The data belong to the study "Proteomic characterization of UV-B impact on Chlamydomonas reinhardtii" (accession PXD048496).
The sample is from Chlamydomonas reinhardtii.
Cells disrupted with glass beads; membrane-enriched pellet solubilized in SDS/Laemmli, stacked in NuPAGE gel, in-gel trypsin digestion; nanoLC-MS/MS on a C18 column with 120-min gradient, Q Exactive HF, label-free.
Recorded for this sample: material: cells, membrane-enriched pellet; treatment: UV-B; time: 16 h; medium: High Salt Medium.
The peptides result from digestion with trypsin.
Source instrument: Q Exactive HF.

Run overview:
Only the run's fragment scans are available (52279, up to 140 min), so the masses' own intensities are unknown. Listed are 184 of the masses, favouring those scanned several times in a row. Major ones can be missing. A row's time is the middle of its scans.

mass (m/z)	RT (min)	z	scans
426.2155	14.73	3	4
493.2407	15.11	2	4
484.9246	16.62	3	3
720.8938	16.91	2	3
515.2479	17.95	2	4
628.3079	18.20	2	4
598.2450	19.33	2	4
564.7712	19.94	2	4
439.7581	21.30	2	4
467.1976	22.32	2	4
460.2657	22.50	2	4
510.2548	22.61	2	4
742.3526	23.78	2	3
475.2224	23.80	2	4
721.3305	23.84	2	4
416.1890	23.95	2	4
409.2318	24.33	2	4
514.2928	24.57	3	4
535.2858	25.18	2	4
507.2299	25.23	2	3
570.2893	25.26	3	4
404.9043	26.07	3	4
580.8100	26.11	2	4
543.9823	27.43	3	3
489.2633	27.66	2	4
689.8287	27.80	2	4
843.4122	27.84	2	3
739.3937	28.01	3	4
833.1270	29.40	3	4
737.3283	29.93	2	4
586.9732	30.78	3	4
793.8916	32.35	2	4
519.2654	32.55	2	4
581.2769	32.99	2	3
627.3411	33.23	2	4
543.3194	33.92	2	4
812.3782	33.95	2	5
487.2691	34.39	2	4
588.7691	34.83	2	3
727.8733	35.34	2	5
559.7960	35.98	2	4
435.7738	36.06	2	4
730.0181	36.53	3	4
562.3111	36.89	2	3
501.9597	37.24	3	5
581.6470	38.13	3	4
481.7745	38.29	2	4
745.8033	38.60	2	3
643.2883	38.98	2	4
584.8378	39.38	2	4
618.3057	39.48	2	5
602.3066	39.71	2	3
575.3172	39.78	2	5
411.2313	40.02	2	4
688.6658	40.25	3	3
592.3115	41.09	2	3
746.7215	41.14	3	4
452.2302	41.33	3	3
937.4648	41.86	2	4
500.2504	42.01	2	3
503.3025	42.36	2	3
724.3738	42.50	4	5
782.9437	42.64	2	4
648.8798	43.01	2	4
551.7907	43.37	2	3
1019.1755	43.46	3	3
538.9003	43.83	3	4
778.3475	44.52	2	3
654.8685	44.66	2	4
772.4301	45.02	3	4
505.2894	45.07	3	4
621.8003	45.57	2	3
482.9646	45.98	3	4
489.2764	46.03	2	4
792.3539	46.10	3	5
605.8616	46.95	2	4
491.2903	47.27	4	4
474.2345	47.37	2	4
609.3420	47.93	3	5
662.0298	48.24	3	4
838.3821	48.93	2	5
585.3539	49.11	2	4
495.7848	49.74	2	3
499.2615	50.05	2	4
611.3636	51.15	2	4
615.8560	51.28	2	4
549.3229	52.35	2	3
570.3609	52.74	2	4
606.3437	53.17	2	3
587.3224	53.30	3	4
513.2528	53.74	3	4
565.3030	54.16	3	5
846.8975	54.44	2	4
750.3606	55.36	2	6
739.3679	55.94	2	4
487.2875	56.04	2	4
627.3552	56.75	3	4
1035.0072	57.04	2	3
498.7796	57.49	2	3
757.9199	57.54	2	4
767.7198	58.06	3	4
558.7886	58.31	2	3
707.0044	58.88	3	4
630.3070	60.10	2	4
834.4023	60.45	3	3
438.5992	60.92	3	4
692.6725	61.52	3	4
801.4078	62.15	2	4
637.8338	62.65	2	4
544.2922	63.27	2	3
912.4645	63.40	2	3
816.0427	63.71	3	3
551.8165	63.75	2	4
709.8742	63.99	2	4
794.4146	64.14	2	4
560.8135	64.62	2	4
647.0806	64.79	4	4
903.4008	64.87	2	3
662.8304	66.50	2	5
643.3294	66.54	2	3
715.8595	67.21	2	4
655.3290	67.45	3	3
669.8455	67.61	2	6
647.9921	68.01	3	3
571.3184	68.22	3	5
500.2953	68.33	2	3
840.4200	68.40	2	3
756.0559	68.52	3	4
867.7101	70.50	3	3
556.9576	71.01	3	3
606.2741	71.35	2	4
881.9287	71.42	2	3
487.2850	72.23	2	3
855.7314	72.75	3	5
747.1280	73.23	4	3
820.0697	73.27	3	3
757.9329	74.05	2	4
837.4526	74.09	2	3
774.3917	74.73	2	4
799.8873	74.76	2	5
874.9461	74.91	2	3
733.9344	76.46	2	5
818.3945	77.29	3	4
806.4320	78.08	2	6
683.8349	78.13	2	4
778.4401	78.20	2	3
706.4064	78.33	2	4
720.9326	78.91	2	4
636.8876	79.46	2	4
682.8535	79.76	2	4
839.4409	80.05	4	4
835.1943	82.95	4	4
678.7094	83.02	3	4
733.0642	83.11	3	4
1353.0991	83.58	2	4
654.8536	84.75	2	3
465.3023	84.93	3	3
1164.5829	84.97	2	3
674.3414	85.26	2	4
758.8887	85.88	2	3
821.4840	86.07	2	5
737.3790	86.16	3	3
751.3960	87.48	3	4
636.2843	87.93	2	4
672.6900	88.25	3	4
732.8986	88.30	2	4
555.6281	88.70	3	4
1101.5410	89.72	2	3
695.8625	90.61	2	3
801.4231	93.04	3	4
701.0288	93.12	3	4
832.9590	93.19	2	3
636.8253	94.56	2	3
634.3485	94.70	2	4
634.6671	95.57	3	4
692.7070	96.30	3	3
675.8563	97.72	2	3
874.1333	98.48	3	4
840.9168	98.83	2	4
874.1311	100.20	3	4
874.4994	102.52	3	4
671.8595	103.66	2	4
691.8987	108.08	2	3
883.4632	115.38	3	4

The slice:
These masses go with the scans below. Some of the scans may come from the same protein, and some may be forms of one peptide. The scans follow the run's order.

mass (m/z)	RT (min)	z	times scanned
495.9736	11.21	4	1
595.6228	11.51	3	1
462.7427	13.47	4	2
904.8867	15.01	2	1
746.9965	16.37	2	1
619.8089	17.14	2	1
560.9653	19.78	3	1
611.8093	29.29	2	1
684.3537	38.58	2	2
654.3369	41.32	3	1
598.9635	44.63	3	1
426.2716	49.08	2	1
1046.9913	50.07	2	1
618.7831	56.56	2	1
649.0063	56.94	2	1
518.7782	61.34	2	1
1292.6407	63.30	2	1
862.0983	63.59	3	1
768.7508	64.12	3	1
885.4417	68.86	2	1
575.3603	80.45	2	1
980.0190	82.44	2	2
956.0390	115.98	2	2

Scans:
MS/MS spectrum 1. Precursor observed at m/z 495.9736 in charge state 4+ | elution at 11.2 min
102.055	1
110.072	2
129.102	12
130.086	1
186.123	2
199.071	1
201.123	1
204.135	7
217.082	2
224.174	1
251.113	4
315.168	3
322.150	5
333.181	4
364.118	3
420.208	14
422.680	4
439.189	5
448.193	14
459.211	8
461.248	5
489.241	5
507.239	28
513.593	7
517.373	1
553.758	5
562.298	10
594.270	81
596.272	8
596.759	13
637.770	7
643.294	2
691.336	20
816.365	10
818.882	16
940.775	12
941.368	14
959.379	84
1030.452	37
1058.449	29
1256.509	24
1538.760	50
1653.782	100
Ions assigned:
mz,ion
102.055,E immonium
110.072,H immonium
129.102,y1-H2O+
130.086,y1-NH3+
186.123,y2-H2O+
199.071,internal ES-H2O
201.123,internal SL
204.135,y2+
217.082,internal ES
251.113,b2+
315.168,y3-H2O+
322.150,b3+
333.181,y3+
364.118,internal TM(+15.99)D
420.208,y4+
422.680,b7++
459.211,b4+
507.239,y5+
594.270,y6+
596.272,b5+
637.770,b11++
941.368,b8-H2O+
959.379,b8+
1030.452,a9+
1058.449,b9+
1256.509,b11-H2O+
First choice: (+42.01)-AHAHHTM(+15.99)DVESLSSSEGK, 99%
Protein: GPR1/FUN34/yaaH family protein (CHLRE_17g702950v5, A0A2K3CP19)

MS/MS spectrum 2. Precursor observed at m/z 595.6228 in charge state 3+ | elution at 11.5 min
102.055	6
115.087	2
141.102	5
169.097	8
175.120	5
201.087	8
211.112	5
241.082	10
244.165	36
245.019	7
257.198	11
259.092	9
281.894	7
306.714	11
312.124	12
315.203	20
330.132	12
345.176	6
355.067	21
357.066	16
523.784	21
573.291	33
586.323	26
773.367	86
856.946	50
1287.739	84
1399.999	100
Ions assigned:
mz,ion
102.055,E immonium
244.165,y2+
257.198,b2+
315.203,y3+
330.132,internal AEE
573.291,y5+
586.323,b5+
773.367,y7+
First choice: KKAEEPAEEAEEEAPK, 90%
Protein: Nop domain-containing protein (CHLRE_10g441400v5, A0A2K3DAI9)

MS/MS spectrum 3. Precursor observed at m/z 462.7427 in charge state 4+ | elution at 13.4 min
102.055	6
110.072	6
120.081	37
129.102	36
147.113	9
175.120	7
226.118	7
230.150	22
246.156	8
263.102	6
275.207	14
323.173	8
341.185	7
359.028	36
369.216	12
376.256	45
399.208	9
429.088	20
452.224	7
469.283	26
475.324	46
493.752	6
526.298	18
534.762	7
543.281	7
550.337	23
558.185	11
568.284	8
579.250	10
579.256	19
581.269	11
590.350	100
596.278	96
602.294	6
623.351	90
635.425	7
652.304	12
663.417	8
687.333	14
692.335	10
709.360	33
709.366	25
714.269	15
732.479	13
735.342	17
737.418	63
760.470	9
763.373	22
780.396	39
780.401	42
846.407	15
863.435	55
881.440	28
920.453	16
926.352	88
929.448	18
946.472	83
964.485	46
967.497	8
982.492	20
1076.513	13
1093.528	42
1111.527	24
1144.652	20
Ions assigned:
mz,ion
102.055,E immonium
110.072,H immonium
120.081,F immonium
129.102,y1-H2O+
147.113,y1+
230.150,internal TK
263.102,internal FD
275.207,y2+
323.173,y8+++
369.216,y6++
376.256,y3+
475.324,y4+
568.284,a6+
579.250,b6-NH3+
590.350,y5+
596.278,b6+
692.335,b7-NH3+
709.360,b7+
737.418,y6+
763.373,b8-NH3+
780.401,b8+
863.435,b9-H2O+
881.440,b9+
964.485,b10-H2O+
967.497,y8+
982.492,b10+
1093.528,b11-H2O+
1111.527,b11+
First choice: KGDASHLATTEFDVTKK, 99%
Protein: Uncharacterized protein (CHLRE_10g417700v5, A8ID84)
Probably mixed in: PPQVKPLPGPPQK, 3+, precursor 461.61. Ions: y5+ 526.298, b5+ 550.337, y6+ 623.351, b7+ 760.470

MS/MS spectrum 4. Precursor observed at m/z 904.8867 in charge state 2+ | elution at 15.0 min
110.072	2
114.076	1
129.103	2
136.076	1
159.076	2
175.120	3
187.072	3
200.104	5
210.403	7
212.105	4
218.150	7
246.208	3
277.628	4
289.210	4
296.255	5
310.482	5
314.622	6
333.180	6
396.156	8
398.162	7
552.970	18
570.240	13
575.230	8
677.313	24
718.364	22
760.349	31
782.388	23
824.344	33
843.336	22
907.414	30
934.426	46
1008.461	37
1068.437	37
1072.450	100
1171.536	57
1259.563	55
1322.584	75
Ions assigned:
mz,ion
129.103,y1-H2O+
136.076,Y immonium
200.104,b3+
218.150,y2+
333.180,y3+
677.313,y6+
760.349,y7-CH4SO+
824.344,y7+
907.414,y8-CH4SO+
1008.461,y9-CH4SO+
1072.450,y9+
1171.536,y10-CH4SO+
First choice: AGATGESYTFM(+15.99)SQEDAK, 90%
Protein: RNA helicase (CHLRE_01g021600v5, A0A2K3E652)

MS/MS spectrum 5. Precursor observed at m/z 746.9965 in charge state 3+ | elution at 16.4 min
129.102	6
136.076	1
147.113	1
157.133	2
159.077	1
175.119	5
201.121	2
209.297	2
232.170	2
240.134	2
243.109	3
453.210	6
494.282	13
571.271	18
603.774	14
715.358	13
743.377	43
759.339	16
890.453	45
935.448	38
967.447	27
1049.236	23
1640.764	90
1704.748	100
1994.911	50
Ions assigned:
mz,ion
136.076,Y immonium
159.077,b2+
175.119,y1+
494.282,y3+
967.447,y18++
1640.764,y15-CH4SO+
1704.748,y15+
First choice: TGM(+15.99)TGAPVSTDGFM(+15.99)SSADYRR, 90%
Protein: RNA helicase (CHLRE_01g021600v5, A0A2K3E652)

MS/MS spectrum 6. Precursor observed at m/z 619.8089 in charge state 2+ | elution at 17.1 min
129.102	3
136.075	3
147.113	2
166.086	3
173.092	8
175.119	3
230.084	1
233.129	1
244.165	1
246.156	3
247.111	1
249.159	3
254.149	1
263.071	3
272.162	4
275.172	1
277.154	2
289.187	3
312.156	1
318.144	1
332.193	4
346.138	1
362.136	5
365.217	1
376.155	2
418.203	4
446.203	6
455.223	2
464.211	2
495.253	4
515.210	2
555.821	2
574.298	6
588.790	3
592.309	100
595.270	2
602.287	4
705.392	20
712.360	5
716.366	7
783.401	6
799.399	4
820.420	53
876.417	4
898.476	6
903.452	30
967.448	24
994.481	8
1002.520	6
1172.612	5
Ions assigned:
mz,ion
129.102,y1-H2O+
136.075,Y immonium
147.113,y1+
173.092,b2+
244.165,a3+
247.111,internal VM(+15.99)
254.149,b3-H2O+
263.071,internal M(+15.99)D
272.162,b3+
275.172,y3+
318.144,internal PYG
332.193,y4+
362.136,internal VM(+15.99)D
376.155,internal M(+15.99)DI
446.203,internal PYGGA
495.253,y5+
592.309,y6+
705.392,y7+
820.420,y8+
903.452,y9-CH4SO+
967.448,y9+
1002.520,y10-CH4SO+
First choice: TAVM(+15.99)DIPYGGAK, 99%
Protein: Glutamate dehydrogenase (CHLRE_05g232150v5, A0A2K3DS23)

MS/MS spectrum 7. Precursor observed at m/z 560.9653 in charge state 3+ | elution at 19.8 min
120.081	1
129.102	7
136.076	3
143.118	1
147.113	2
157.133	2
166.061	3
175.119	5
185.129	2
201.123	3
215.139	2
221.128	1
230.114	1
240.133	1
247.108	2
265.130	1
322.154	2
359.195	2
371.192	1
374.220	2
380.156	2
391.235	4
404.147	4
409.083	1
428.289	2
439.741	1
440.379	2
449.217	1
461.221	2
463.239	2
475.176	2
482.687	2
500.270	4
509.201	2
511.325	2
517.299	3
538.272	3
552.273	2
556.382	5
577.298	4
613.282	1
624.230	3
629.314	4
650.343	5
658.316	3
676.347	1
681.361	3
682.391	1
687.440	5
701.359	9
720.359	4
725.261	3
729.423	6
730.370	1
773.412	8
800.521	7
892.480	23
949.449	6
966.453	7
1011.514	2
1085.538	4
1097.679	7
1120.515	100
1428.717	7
Ions assigned:
mz,ion
129.102,y1-H2O+
147.113,y1+
166.061,b1+
265.130,b2+
380.156,b3+
509.201,b4+
624.230,b5+
687.440,y6+
800.521,y7+
First choice: (+27.99)-HVDEDEKLALLDKK, 40%
Protein: Nop domain-containing protein (CHLRE_10g441400v5, A0A2K3DAI9), if the peptide is right

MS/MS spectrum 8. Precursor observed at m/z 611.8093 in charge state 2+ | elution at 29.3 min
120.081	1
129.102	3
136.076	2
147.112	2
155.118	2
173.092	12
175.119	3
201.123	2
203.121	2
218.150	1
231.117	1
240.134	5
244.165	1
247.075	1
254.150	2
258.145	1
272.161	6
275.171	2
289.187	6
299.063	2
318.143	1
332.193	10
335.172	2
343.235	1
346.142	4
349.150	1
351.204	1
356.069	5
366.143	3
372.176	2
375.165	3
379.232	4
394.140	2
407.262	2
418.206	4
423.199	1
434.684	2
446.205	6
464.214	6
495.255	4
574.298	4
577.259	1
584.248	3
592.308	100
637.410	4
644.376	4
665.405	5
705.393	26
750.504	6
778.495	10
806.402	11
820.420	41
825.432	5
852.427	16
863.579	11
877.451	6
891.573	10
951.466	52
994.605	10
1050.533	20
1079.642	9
Relative to scan 6, this peptide measures about 16.00 Da lighter. Shared peaks include that scan's b3+, y1+, y3+, y4+, y5+, y6+, y7+ and y8+. Shifted by that mass: that scan's y9+ to 951.466.
Ions assigned:
mz,ion
129.102,y1-H2O+
136.076,Y immonium
147.112,y1+
173.092,b2+
201.123,y2-NH3+
203.121,internal VM-CO
218.150,y2+
231.117,internal VM
244.165,a3+
247.075,internal MD
254.150,b3-H2O+
258.145,y3-NH3+
272.161,b3+
275.171,y3+
318.143,internal PYG
332.193,y4+
346.142,internal VMD
349.150,internal YGGA
375.165,internal PYGG
446.205,internal PYGGA
495.255,y5+
592.308,y6+
705.393,y7+
820.420,y8+
951.466,y9+
1050.533,y10+
First choice: TAVMDIPYGGAK, 99%
Protein: Glutamate dehydrogenase (CHLRE_05g232150v5, A0A2K3DS23)

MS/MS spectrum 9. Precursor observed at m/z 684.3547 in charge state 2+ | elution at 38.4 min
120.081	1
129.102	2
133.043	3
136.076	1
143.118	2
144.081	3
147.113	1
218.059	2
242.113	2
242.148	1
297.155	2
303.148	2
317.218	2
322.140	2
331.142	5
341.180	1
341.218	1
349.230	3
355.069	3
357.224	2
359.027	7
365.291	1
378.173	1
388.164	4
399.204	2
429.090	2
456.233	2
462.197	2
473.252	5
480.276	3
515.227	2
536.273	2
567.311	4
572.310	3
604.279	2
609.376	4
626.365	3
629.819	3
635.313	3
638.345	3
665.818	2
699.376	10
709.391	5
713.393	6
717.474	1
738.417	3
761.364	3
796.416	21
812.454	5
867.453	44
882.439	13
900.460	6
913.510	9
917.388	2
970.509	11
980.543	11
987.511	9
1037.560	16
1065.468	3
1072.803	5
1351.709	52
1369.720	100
Ions assigned:
mz,ion
129.102,y1-H2O+
133.043,C(cam) immonium
136.076,Y immonium
143.118,a2+
147.113,y1+
242.148,internal GIA
303.148,a3+
317.218,y3+
322.140,internal ASY
331.142,b3+
388.164,b4+
480.276,y4+
567.311,y5+
638.345,y6+
709.391,y7+
796.416,y8+
867.453,y9+
980.543,y10+
1037.560,y11+
First choice: GLC(+57.02)GIASAASYAVK, 99%
Protein: Granulins domain-containing protein (CHLRE_05g247851v5, A8I5R9)

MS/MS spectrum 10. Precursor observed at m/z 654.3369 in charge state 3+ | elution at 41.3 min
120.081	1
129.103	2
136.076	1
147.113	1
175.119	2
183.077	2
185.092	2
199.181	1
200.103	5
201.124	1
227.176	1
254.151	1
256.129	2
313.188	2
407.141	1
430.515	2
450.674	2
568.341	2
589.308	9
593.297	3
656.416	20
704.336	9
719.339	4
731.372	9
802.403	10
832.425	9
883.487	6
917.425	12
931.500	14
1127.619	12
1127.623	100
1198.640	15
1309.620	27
Ions assigned:
mz,ion
175.119,y1+
183.077,b2-NH3+
200.103,b2+
313.188,b3+
589.308,y4+
704.336,y5+
832.425,y6+
931.500,y7+
1127.623,y9+
First choice: AQLAM(+15.99)MTAPVVKDEWVR, 65%; AQLAMM(+15.99)TAPVVKDEWVR, 35%
The site of the modification is ambiguous.
Protein: GPR1/FUN34/yaaH family protein (CHLRE_17g702950v5, A0A2K3CP19)

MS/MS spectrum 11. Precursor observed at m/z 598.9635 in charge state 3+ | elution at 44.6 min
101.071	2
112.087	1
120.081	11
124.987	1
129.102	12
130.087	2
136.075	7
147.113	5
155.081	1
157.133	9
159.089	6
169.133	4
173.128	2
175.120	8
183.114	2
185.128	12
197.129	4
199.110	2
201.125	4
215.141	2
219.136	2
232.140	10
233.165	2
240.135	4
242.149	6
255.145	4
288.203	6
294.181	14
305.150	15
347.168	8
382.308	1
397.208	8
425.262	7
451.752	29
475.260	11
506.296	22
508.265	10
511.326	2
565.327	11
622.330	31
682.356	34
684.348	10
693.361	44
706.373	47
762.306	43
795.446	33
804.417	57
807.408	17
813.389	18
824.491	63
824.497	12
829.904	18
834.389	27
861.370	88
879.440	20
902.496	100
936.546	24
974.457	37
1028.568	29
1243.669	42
Ions assigned:
mz,ion
101.071,Q immonium
112.087,R-NH3 immonium
120.081,F immonium
136.075,Y immonium
175.120,y1+
232.140,y2+
347.168,y3+
475.260,y4+
622.330,y5+
693.361,y6+
762.306,b6+
861.370,b7+
974.457,b8+
First choice: (-17.03)-QSERDYVLQAFKDGR, 99%
Protein: RNA helicase (CHLRE_01g021600v5, A0A2K3E652)

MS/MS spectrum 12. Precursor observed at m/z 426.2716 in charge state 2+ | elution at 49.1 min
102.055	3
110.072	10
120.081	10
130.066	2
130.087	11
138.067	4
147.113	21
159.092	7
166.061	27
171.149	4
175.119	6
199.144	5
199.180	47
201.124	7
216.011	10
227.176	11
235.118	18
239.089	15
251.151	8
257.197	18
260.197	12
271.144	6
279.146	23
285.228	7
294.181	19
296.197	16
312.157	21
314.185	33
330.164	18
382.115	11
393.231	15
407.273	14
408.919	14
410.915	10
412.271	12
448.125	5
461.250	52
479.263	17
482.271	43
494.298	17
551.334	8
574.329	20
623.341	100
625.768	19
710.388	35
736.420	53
Ions assigned:
mz,ion
110.072,H immonium
130.087,y1-NH3+
138.067,a1+
147.113,y1+
166.061,b1+
251.151,a2+
260.197,y2+
279.146,b2+
461.250,b4-H2O+
479.263,b4+
First choice: (+27.99)-HILSLIK, 90%
Protein: Rubisco LSMT substrate-binding domain-containing protein (CHLRE_09g388500v5, A0A2K3DDP1)

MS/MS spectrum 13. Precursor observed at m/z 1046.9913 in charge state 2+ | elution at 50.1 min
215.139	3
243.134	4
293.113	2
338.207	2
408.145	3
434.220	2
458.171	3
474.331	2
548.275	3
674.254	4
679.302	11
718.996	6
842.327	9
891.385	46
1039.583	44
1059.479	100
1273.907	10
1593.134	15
Ions assigned:
mz,ion
215.139,a2+
243.134,b2+
293.113,internal YE
338.207,b3-H2O+
434.220,y4+
458.171,internal PDMN
548.275,y5+
679.302,y6+
891.385,y8+
1059.479,y10+
First choice: EIIGTYEDIPAPDMNTDAK, 90%
Protein: Glutamate dehydrogenase (CHLRE_05g232150v5, A0A2K3DS23)

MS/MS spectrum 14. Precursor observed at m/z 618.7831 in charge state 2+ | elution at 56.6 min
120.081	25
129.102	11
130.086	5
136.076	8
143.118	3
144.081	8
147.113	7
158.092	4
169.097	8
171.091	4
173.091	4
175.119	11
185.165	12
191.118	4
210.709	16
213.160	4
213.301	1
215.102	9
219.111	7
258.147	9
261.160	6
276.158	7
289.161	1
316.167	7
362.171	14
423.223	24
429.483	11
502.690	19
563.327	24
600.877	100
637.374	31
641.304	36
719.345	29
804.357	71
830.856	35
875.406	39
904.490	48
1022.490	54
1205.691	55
Ions assigned:
mz,ion
120.081,F immonium
129.102,y1-H2O+
130.086,y1-NH3+
136.076,Y immonium
147.113,y1+
215.102,b2+
258.147,y2-H2O+
276.158,y2+
362.171,b3+
423.223,y3+
641.304,y5+
804.357,y6+
875.406,y7+
First choice: VDFAYSMFEK, 99%
Protein: Uncharacterized protein (CHLRE_10g417700v5, A8ID84)

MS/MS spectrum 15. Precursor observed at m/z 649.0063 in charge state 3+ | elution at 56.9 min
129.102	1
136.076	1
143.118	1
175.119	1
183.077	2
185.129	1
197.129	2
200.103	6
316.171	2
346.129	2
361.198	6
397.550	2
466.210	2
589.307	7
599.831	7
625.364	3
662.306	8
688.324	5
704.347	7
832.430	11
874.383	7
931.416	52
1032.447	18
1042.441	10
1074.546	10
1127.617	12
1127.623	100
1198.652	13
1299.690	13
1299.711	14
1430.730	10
Ions assigned:
mz,ion
175.119,y1+
183.077,b2-NH3+
185.129,internal LA
197.129,internal PV
200.103,b2+
316.171,internal LAM
589.307,y4+
599.831,y10++
704.347,y5+
832.430,y6+
1127.623,y9+
1198.652,y10+
1299.711,y11+
1430.730,y12+
First choice: AQLAMMTAPVVKDEWVR, 99%
Protein: GPR1/FUN34/yaaH family protein (CHLRE_17g702950v5, A0A2K3CP19)

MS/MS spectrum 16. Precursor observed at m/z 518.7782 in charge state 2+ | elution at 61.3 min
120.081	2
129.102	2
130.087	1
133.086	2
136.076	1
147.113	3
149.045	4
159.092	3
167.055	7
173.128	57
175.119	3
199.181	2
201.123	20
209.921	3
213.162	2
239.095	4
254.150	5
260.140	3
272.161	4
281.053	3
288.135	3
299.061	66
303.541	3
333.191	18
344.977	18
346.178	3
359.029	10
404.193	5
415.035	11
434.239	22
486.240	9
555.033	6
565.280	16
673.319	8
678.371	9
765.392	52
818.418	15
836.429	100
Ions assigned:
mz,ion
129.102,y1-H2O+
130.087,y1-NH3+
147.113,y1+
159.092,W immonium
173.128,a2+
201.123,b2+
254.150,b3-H2O+
260.140,internal TW-CO
272.161,b3+
288.135,internal TW
333.191,y2+
346.178,internal LMT
434.239,y3+
565.280,y4+
678.371,y5+
765.392,y6+
818.418,y7-H2O+
836.429,y7+
First choice: SLASLMTWK, 99%
Protein: Glutamate dehydrogenase (CHLRE_05g232150v5, A0A2K3DS23)

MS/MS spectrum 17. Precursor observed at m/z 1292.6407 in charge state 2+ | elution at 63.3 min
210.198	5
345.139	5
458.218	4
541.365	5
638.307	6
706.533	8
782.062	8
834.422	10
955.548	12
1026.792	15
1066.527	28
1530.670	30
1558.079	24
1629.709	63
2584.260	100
Ions assigned:
mz,ion
541.365,y5+
955.548,y9+
1066.527,b10+
1530.670,b14+
1629.709,b15+
2584.260,precursor+
First choice: (-17.03)-QTDRPAVSIDGYEDVPTSEPALLK, 60%
Protein: Granulins domain-containing protein (CHLRE_05g247851v5, A8I5R9), if the peptide is right

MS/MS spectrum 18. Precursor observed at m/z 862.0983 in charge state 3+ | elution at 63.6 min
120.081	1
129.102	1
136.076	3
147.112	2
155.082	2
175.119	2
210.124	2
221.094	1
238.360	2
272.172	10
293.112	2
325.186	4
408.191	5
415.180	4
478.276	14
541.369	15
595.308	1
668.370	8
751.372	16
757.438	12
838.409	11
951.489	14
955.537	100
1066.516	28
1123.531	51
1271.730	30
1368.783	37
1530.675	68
Ions assigned:
mz,ion
129.102,y1-H2O+
136.076,Y immonium
147.112,y1+
221.094,internal GY
293.112,internal YE
415.180,internal PTSE
478.276,y9++
541.369,y5+
751.372,b7+
757.438,y7+
838.409,b8+
951.489,b9+
955.537,y9+
1066.516,b10+
1123.531,b11+
1530.675,b14+
First choice: (-17.03)-QTDRPAVSIDGYEDVPTSEPALLK, 90%
Protein: Granulins domain-containing protein (CHLRE_05g247851v5, A8I5R9)

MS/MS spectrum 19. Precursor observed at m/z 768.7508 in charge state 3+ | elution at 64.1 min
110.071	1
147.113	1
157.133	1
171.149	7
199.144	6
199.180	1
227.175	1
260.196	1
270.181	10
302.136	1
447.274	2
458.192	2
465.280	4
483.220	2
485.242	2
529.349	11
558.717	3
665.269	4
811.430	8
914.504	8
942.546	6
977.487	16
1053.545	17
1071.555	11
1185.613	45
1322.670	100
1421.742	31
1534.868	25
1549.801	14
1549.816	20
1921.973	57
Ions assigned:
mz,ion
110.071,H immonium
171.149,a2+
199.144,b2+
270.181,b3+
302.136,internal SDV
529.349,y5+
942.546,y9+
1053.545,y21++
1185.613,y11+
1322.670,y12+
1421.742,y13+
1549.801,y15+
1921.973,y19+
First choice: VVAISDVAGAVHNEQGLDIGALR, 90%
Protein: Glutamate dehydrogenase (CHLRE_05g232150v5, A0A2K3DS23)

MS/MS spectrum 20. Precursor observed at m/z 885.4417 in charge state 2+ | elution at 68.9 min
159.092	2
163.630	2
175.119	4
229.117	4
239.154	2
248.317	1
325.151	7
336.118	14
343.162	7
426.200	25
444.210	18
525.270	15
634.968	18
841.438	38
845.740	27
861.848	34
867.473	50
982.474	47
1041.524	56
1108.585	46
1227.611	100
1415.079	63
Ions assigned:
mz,ion
159.092,W immonium
229.117,b2+
325.151,b3-H2O+
343.162,b3+
426.200,b4-H2O+
444.210,b4+
525.270,b5-H2O+
841.438,y7+
1041.524,y9+
1227.611,y10+
First choice: (+27.99)-SLNTVWAEHLSEEVK, 30%
Protein: Uncharacterized protein (CHLRE_10g417700v5, A8ID84), if the peptide is right

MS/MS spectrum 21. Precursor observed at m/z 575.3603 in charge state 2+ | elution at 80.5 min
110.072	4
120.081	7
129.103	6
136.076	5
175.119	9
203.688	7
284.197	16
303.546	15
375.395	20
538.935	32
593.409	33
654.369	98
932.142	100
Ions assigned:
mz,ion
175.119,y1+
284.197,b3+
593.409,b6+
654.369,y5+
First choice: VLALVPPWVR, 90%
Protein: Elongator complex protein 3 (CHLRE_07g354100v5, A0A2K3DLH9)

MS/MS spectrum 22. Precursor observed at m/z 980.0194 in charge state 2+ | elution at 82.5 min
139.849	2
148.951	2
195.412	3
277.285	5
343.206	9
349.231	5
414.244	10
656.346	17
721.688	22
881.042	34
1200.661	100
Ions assigned:
mz,ion
343.206,y3+
414.244,y4+
1200.661,y11+
First choice: GGGGSTTQLLEQFGVLAPAR, 60%
Protein: Rubisco LSMT substrate-binding domain-containing protein (CHLRE_09g388500v5, A0A2K3DDP1), if the peptide is right

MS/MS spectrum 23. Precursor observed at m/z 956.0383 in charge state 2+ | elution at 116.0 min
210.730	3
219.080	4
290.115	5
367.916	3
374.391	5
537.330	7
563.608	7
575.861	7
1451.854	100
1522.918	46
Ions assigned:
mz,ion
219.080,b2+
290.115,b3+
1451.854,y14+
1522.918,y15+
First choice: M(+15.99)AAVAPNLTILVGELVGAR, 60%
Protein: Nop domain-containing protein (CHLRE_10g441400v5, A0A2K3DAI9), if the peptide is right

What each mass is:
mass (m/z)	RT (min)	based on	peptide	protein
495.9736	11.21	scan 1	(+42.01)-AHAHHTM(+15.99)DVESLSSSEGK	GPR1/FUN34/yaaH family protein (A0A2K3CP19)
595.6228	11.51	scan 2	KKAEEPAEEAEEEAPK	Nop domain-containing protein (A0A2K3DAI9)
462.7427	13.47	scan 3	KGDASHLATTEFDVTKK	Uncharacterized protein (A8ID84)
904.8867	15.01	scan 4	AGATGESYTFM(+15.99)SQEDAK	RNA helicase (A0A2K3E652)
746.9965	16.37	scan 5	TGM(+15.99)TGAPVSTDGFM(+15.99)SSADYRR	RNA helicase (A0A2K3E652)
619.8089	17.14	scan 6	TAVM(+15.99)DIPYGGAK	Glutamate dehydrogenase (A0A2K3DS23)
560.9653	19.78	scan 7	(+27.99)-HVDEDEKLALLDKK (only a guess)	Nop domain-containing protein (A0A2K3DAI9), if the peptide is right
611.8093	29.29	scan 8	TAVMDIPYGGAK	Glutamate dehydrogenase (A0A2K3DS23)
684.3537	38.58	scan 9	GLC(+57.02)GIASAASYAVK	Granulins domain-containing protein (A8I5R9)
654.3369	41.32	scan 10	AQLAM(+15.99)MTAPVVKDEWVR (site uncertain)	GPR1/FUN34/yaaH family protein (A0A2K3CP19)
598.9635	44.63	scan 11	(-17.03)-QSERDYVLQAFKDGR	RNA helicase (A0A2K3E652)
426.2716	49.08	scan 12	(+27.99)-HILSLIK	Rubisco LSMT substrate-binding domain-containing protein (A0A2K3DDP1)
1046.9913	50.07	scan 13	EIIGTYEDIPAPDMNTDAK	Glutamate dehydrogenase (A0A2K3DS23)
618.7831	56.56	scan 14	VDFAYSMFEK	Uncharacterized protein (A8ID84)
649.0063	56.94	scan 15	AQLAMMTAPVVKDEWVR	GPR1/FUN34/yaaH family protein (A0A2K3CP19)
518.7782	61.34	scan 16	SLASLMTWK	Glutamate dehydrogenase (A0A2K3DS23)
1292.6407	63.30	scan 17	(-17.03)-QTDRPAVSIDGYEDVPTSEPALLK (uncertain)	Granulins domain-containing protein (A8I5R9), if the peptide is right
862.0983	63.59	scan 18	(-17.03)-QTDRPAVSIDGYEDVPTSEPALLK	Granulins domain-containing protein (A8I5R9)
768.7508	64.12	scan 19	VVAISDVAGAVHNEQGLDIGALR	Glutamate dehydrogenase (A0A2K3DS23)
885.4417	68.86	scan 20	(+27.99)-SLNTVWAEHLSEEVK (only a guess)	Uncharacterized protein (A8ID84), if the peptide is right
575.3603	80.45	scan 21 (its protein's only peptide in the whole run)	VLALVPPWVR	Elongator complex protein 3 (A0A2K3DLH9) (rests on one peptide)
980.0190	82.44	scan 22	GGGGSTTQLLEQFGVLAPAR (uncertain)	Rubisco LSMT substrate-binding domain-containing protein (A0A2K3DDP1), if the peptide is right
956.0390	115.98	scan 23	M(+15.99)AAVAPNLTILVGELVGAR (uncertain)	Nop domain-containing protein (A0A2K3DAI9), if the peptide is right

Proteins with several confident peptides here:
- Scans 1, 10 and 15: 2 peptides of GPR1/FUN34/yaaH family protein (CHLRE_17g702950v5, A0A2K3CP19). These scans cover residues 2-19 and 22-38 of its 223 residues.
- Scans 3 and 14: 2 peptides of Uncharacterized protein (CHLRE_10g417700v5, A8ID84). These scans cover residues 192-201 and 288-304 of its 386 residues. Scan 20 may belong here too.
- Scans 4, 5 and 11: 3 peptides of RNA helicase (CHLRE_01g021600v5, A0A2K3E652). These scans cover residues 89-109, 408-422 and 466-482 of its 623 residues.
- Scans 6, 8, 13, 16 and 19: 4 peptides of Glutamate dehydrogenase (CHLRE_05g232150v5, A0A2K3DS23). These scans cover residues 119-139, 167-185 and 270-292 of its 448 residues.
- Scans 9 and 18: 2 peptides of Granulins domain-containing protein (CHLRE_05g247851v5, A8I5R9). These scans cover residues 237-260 and 337-350 of its 498 residues. Scan 17 may belong here too.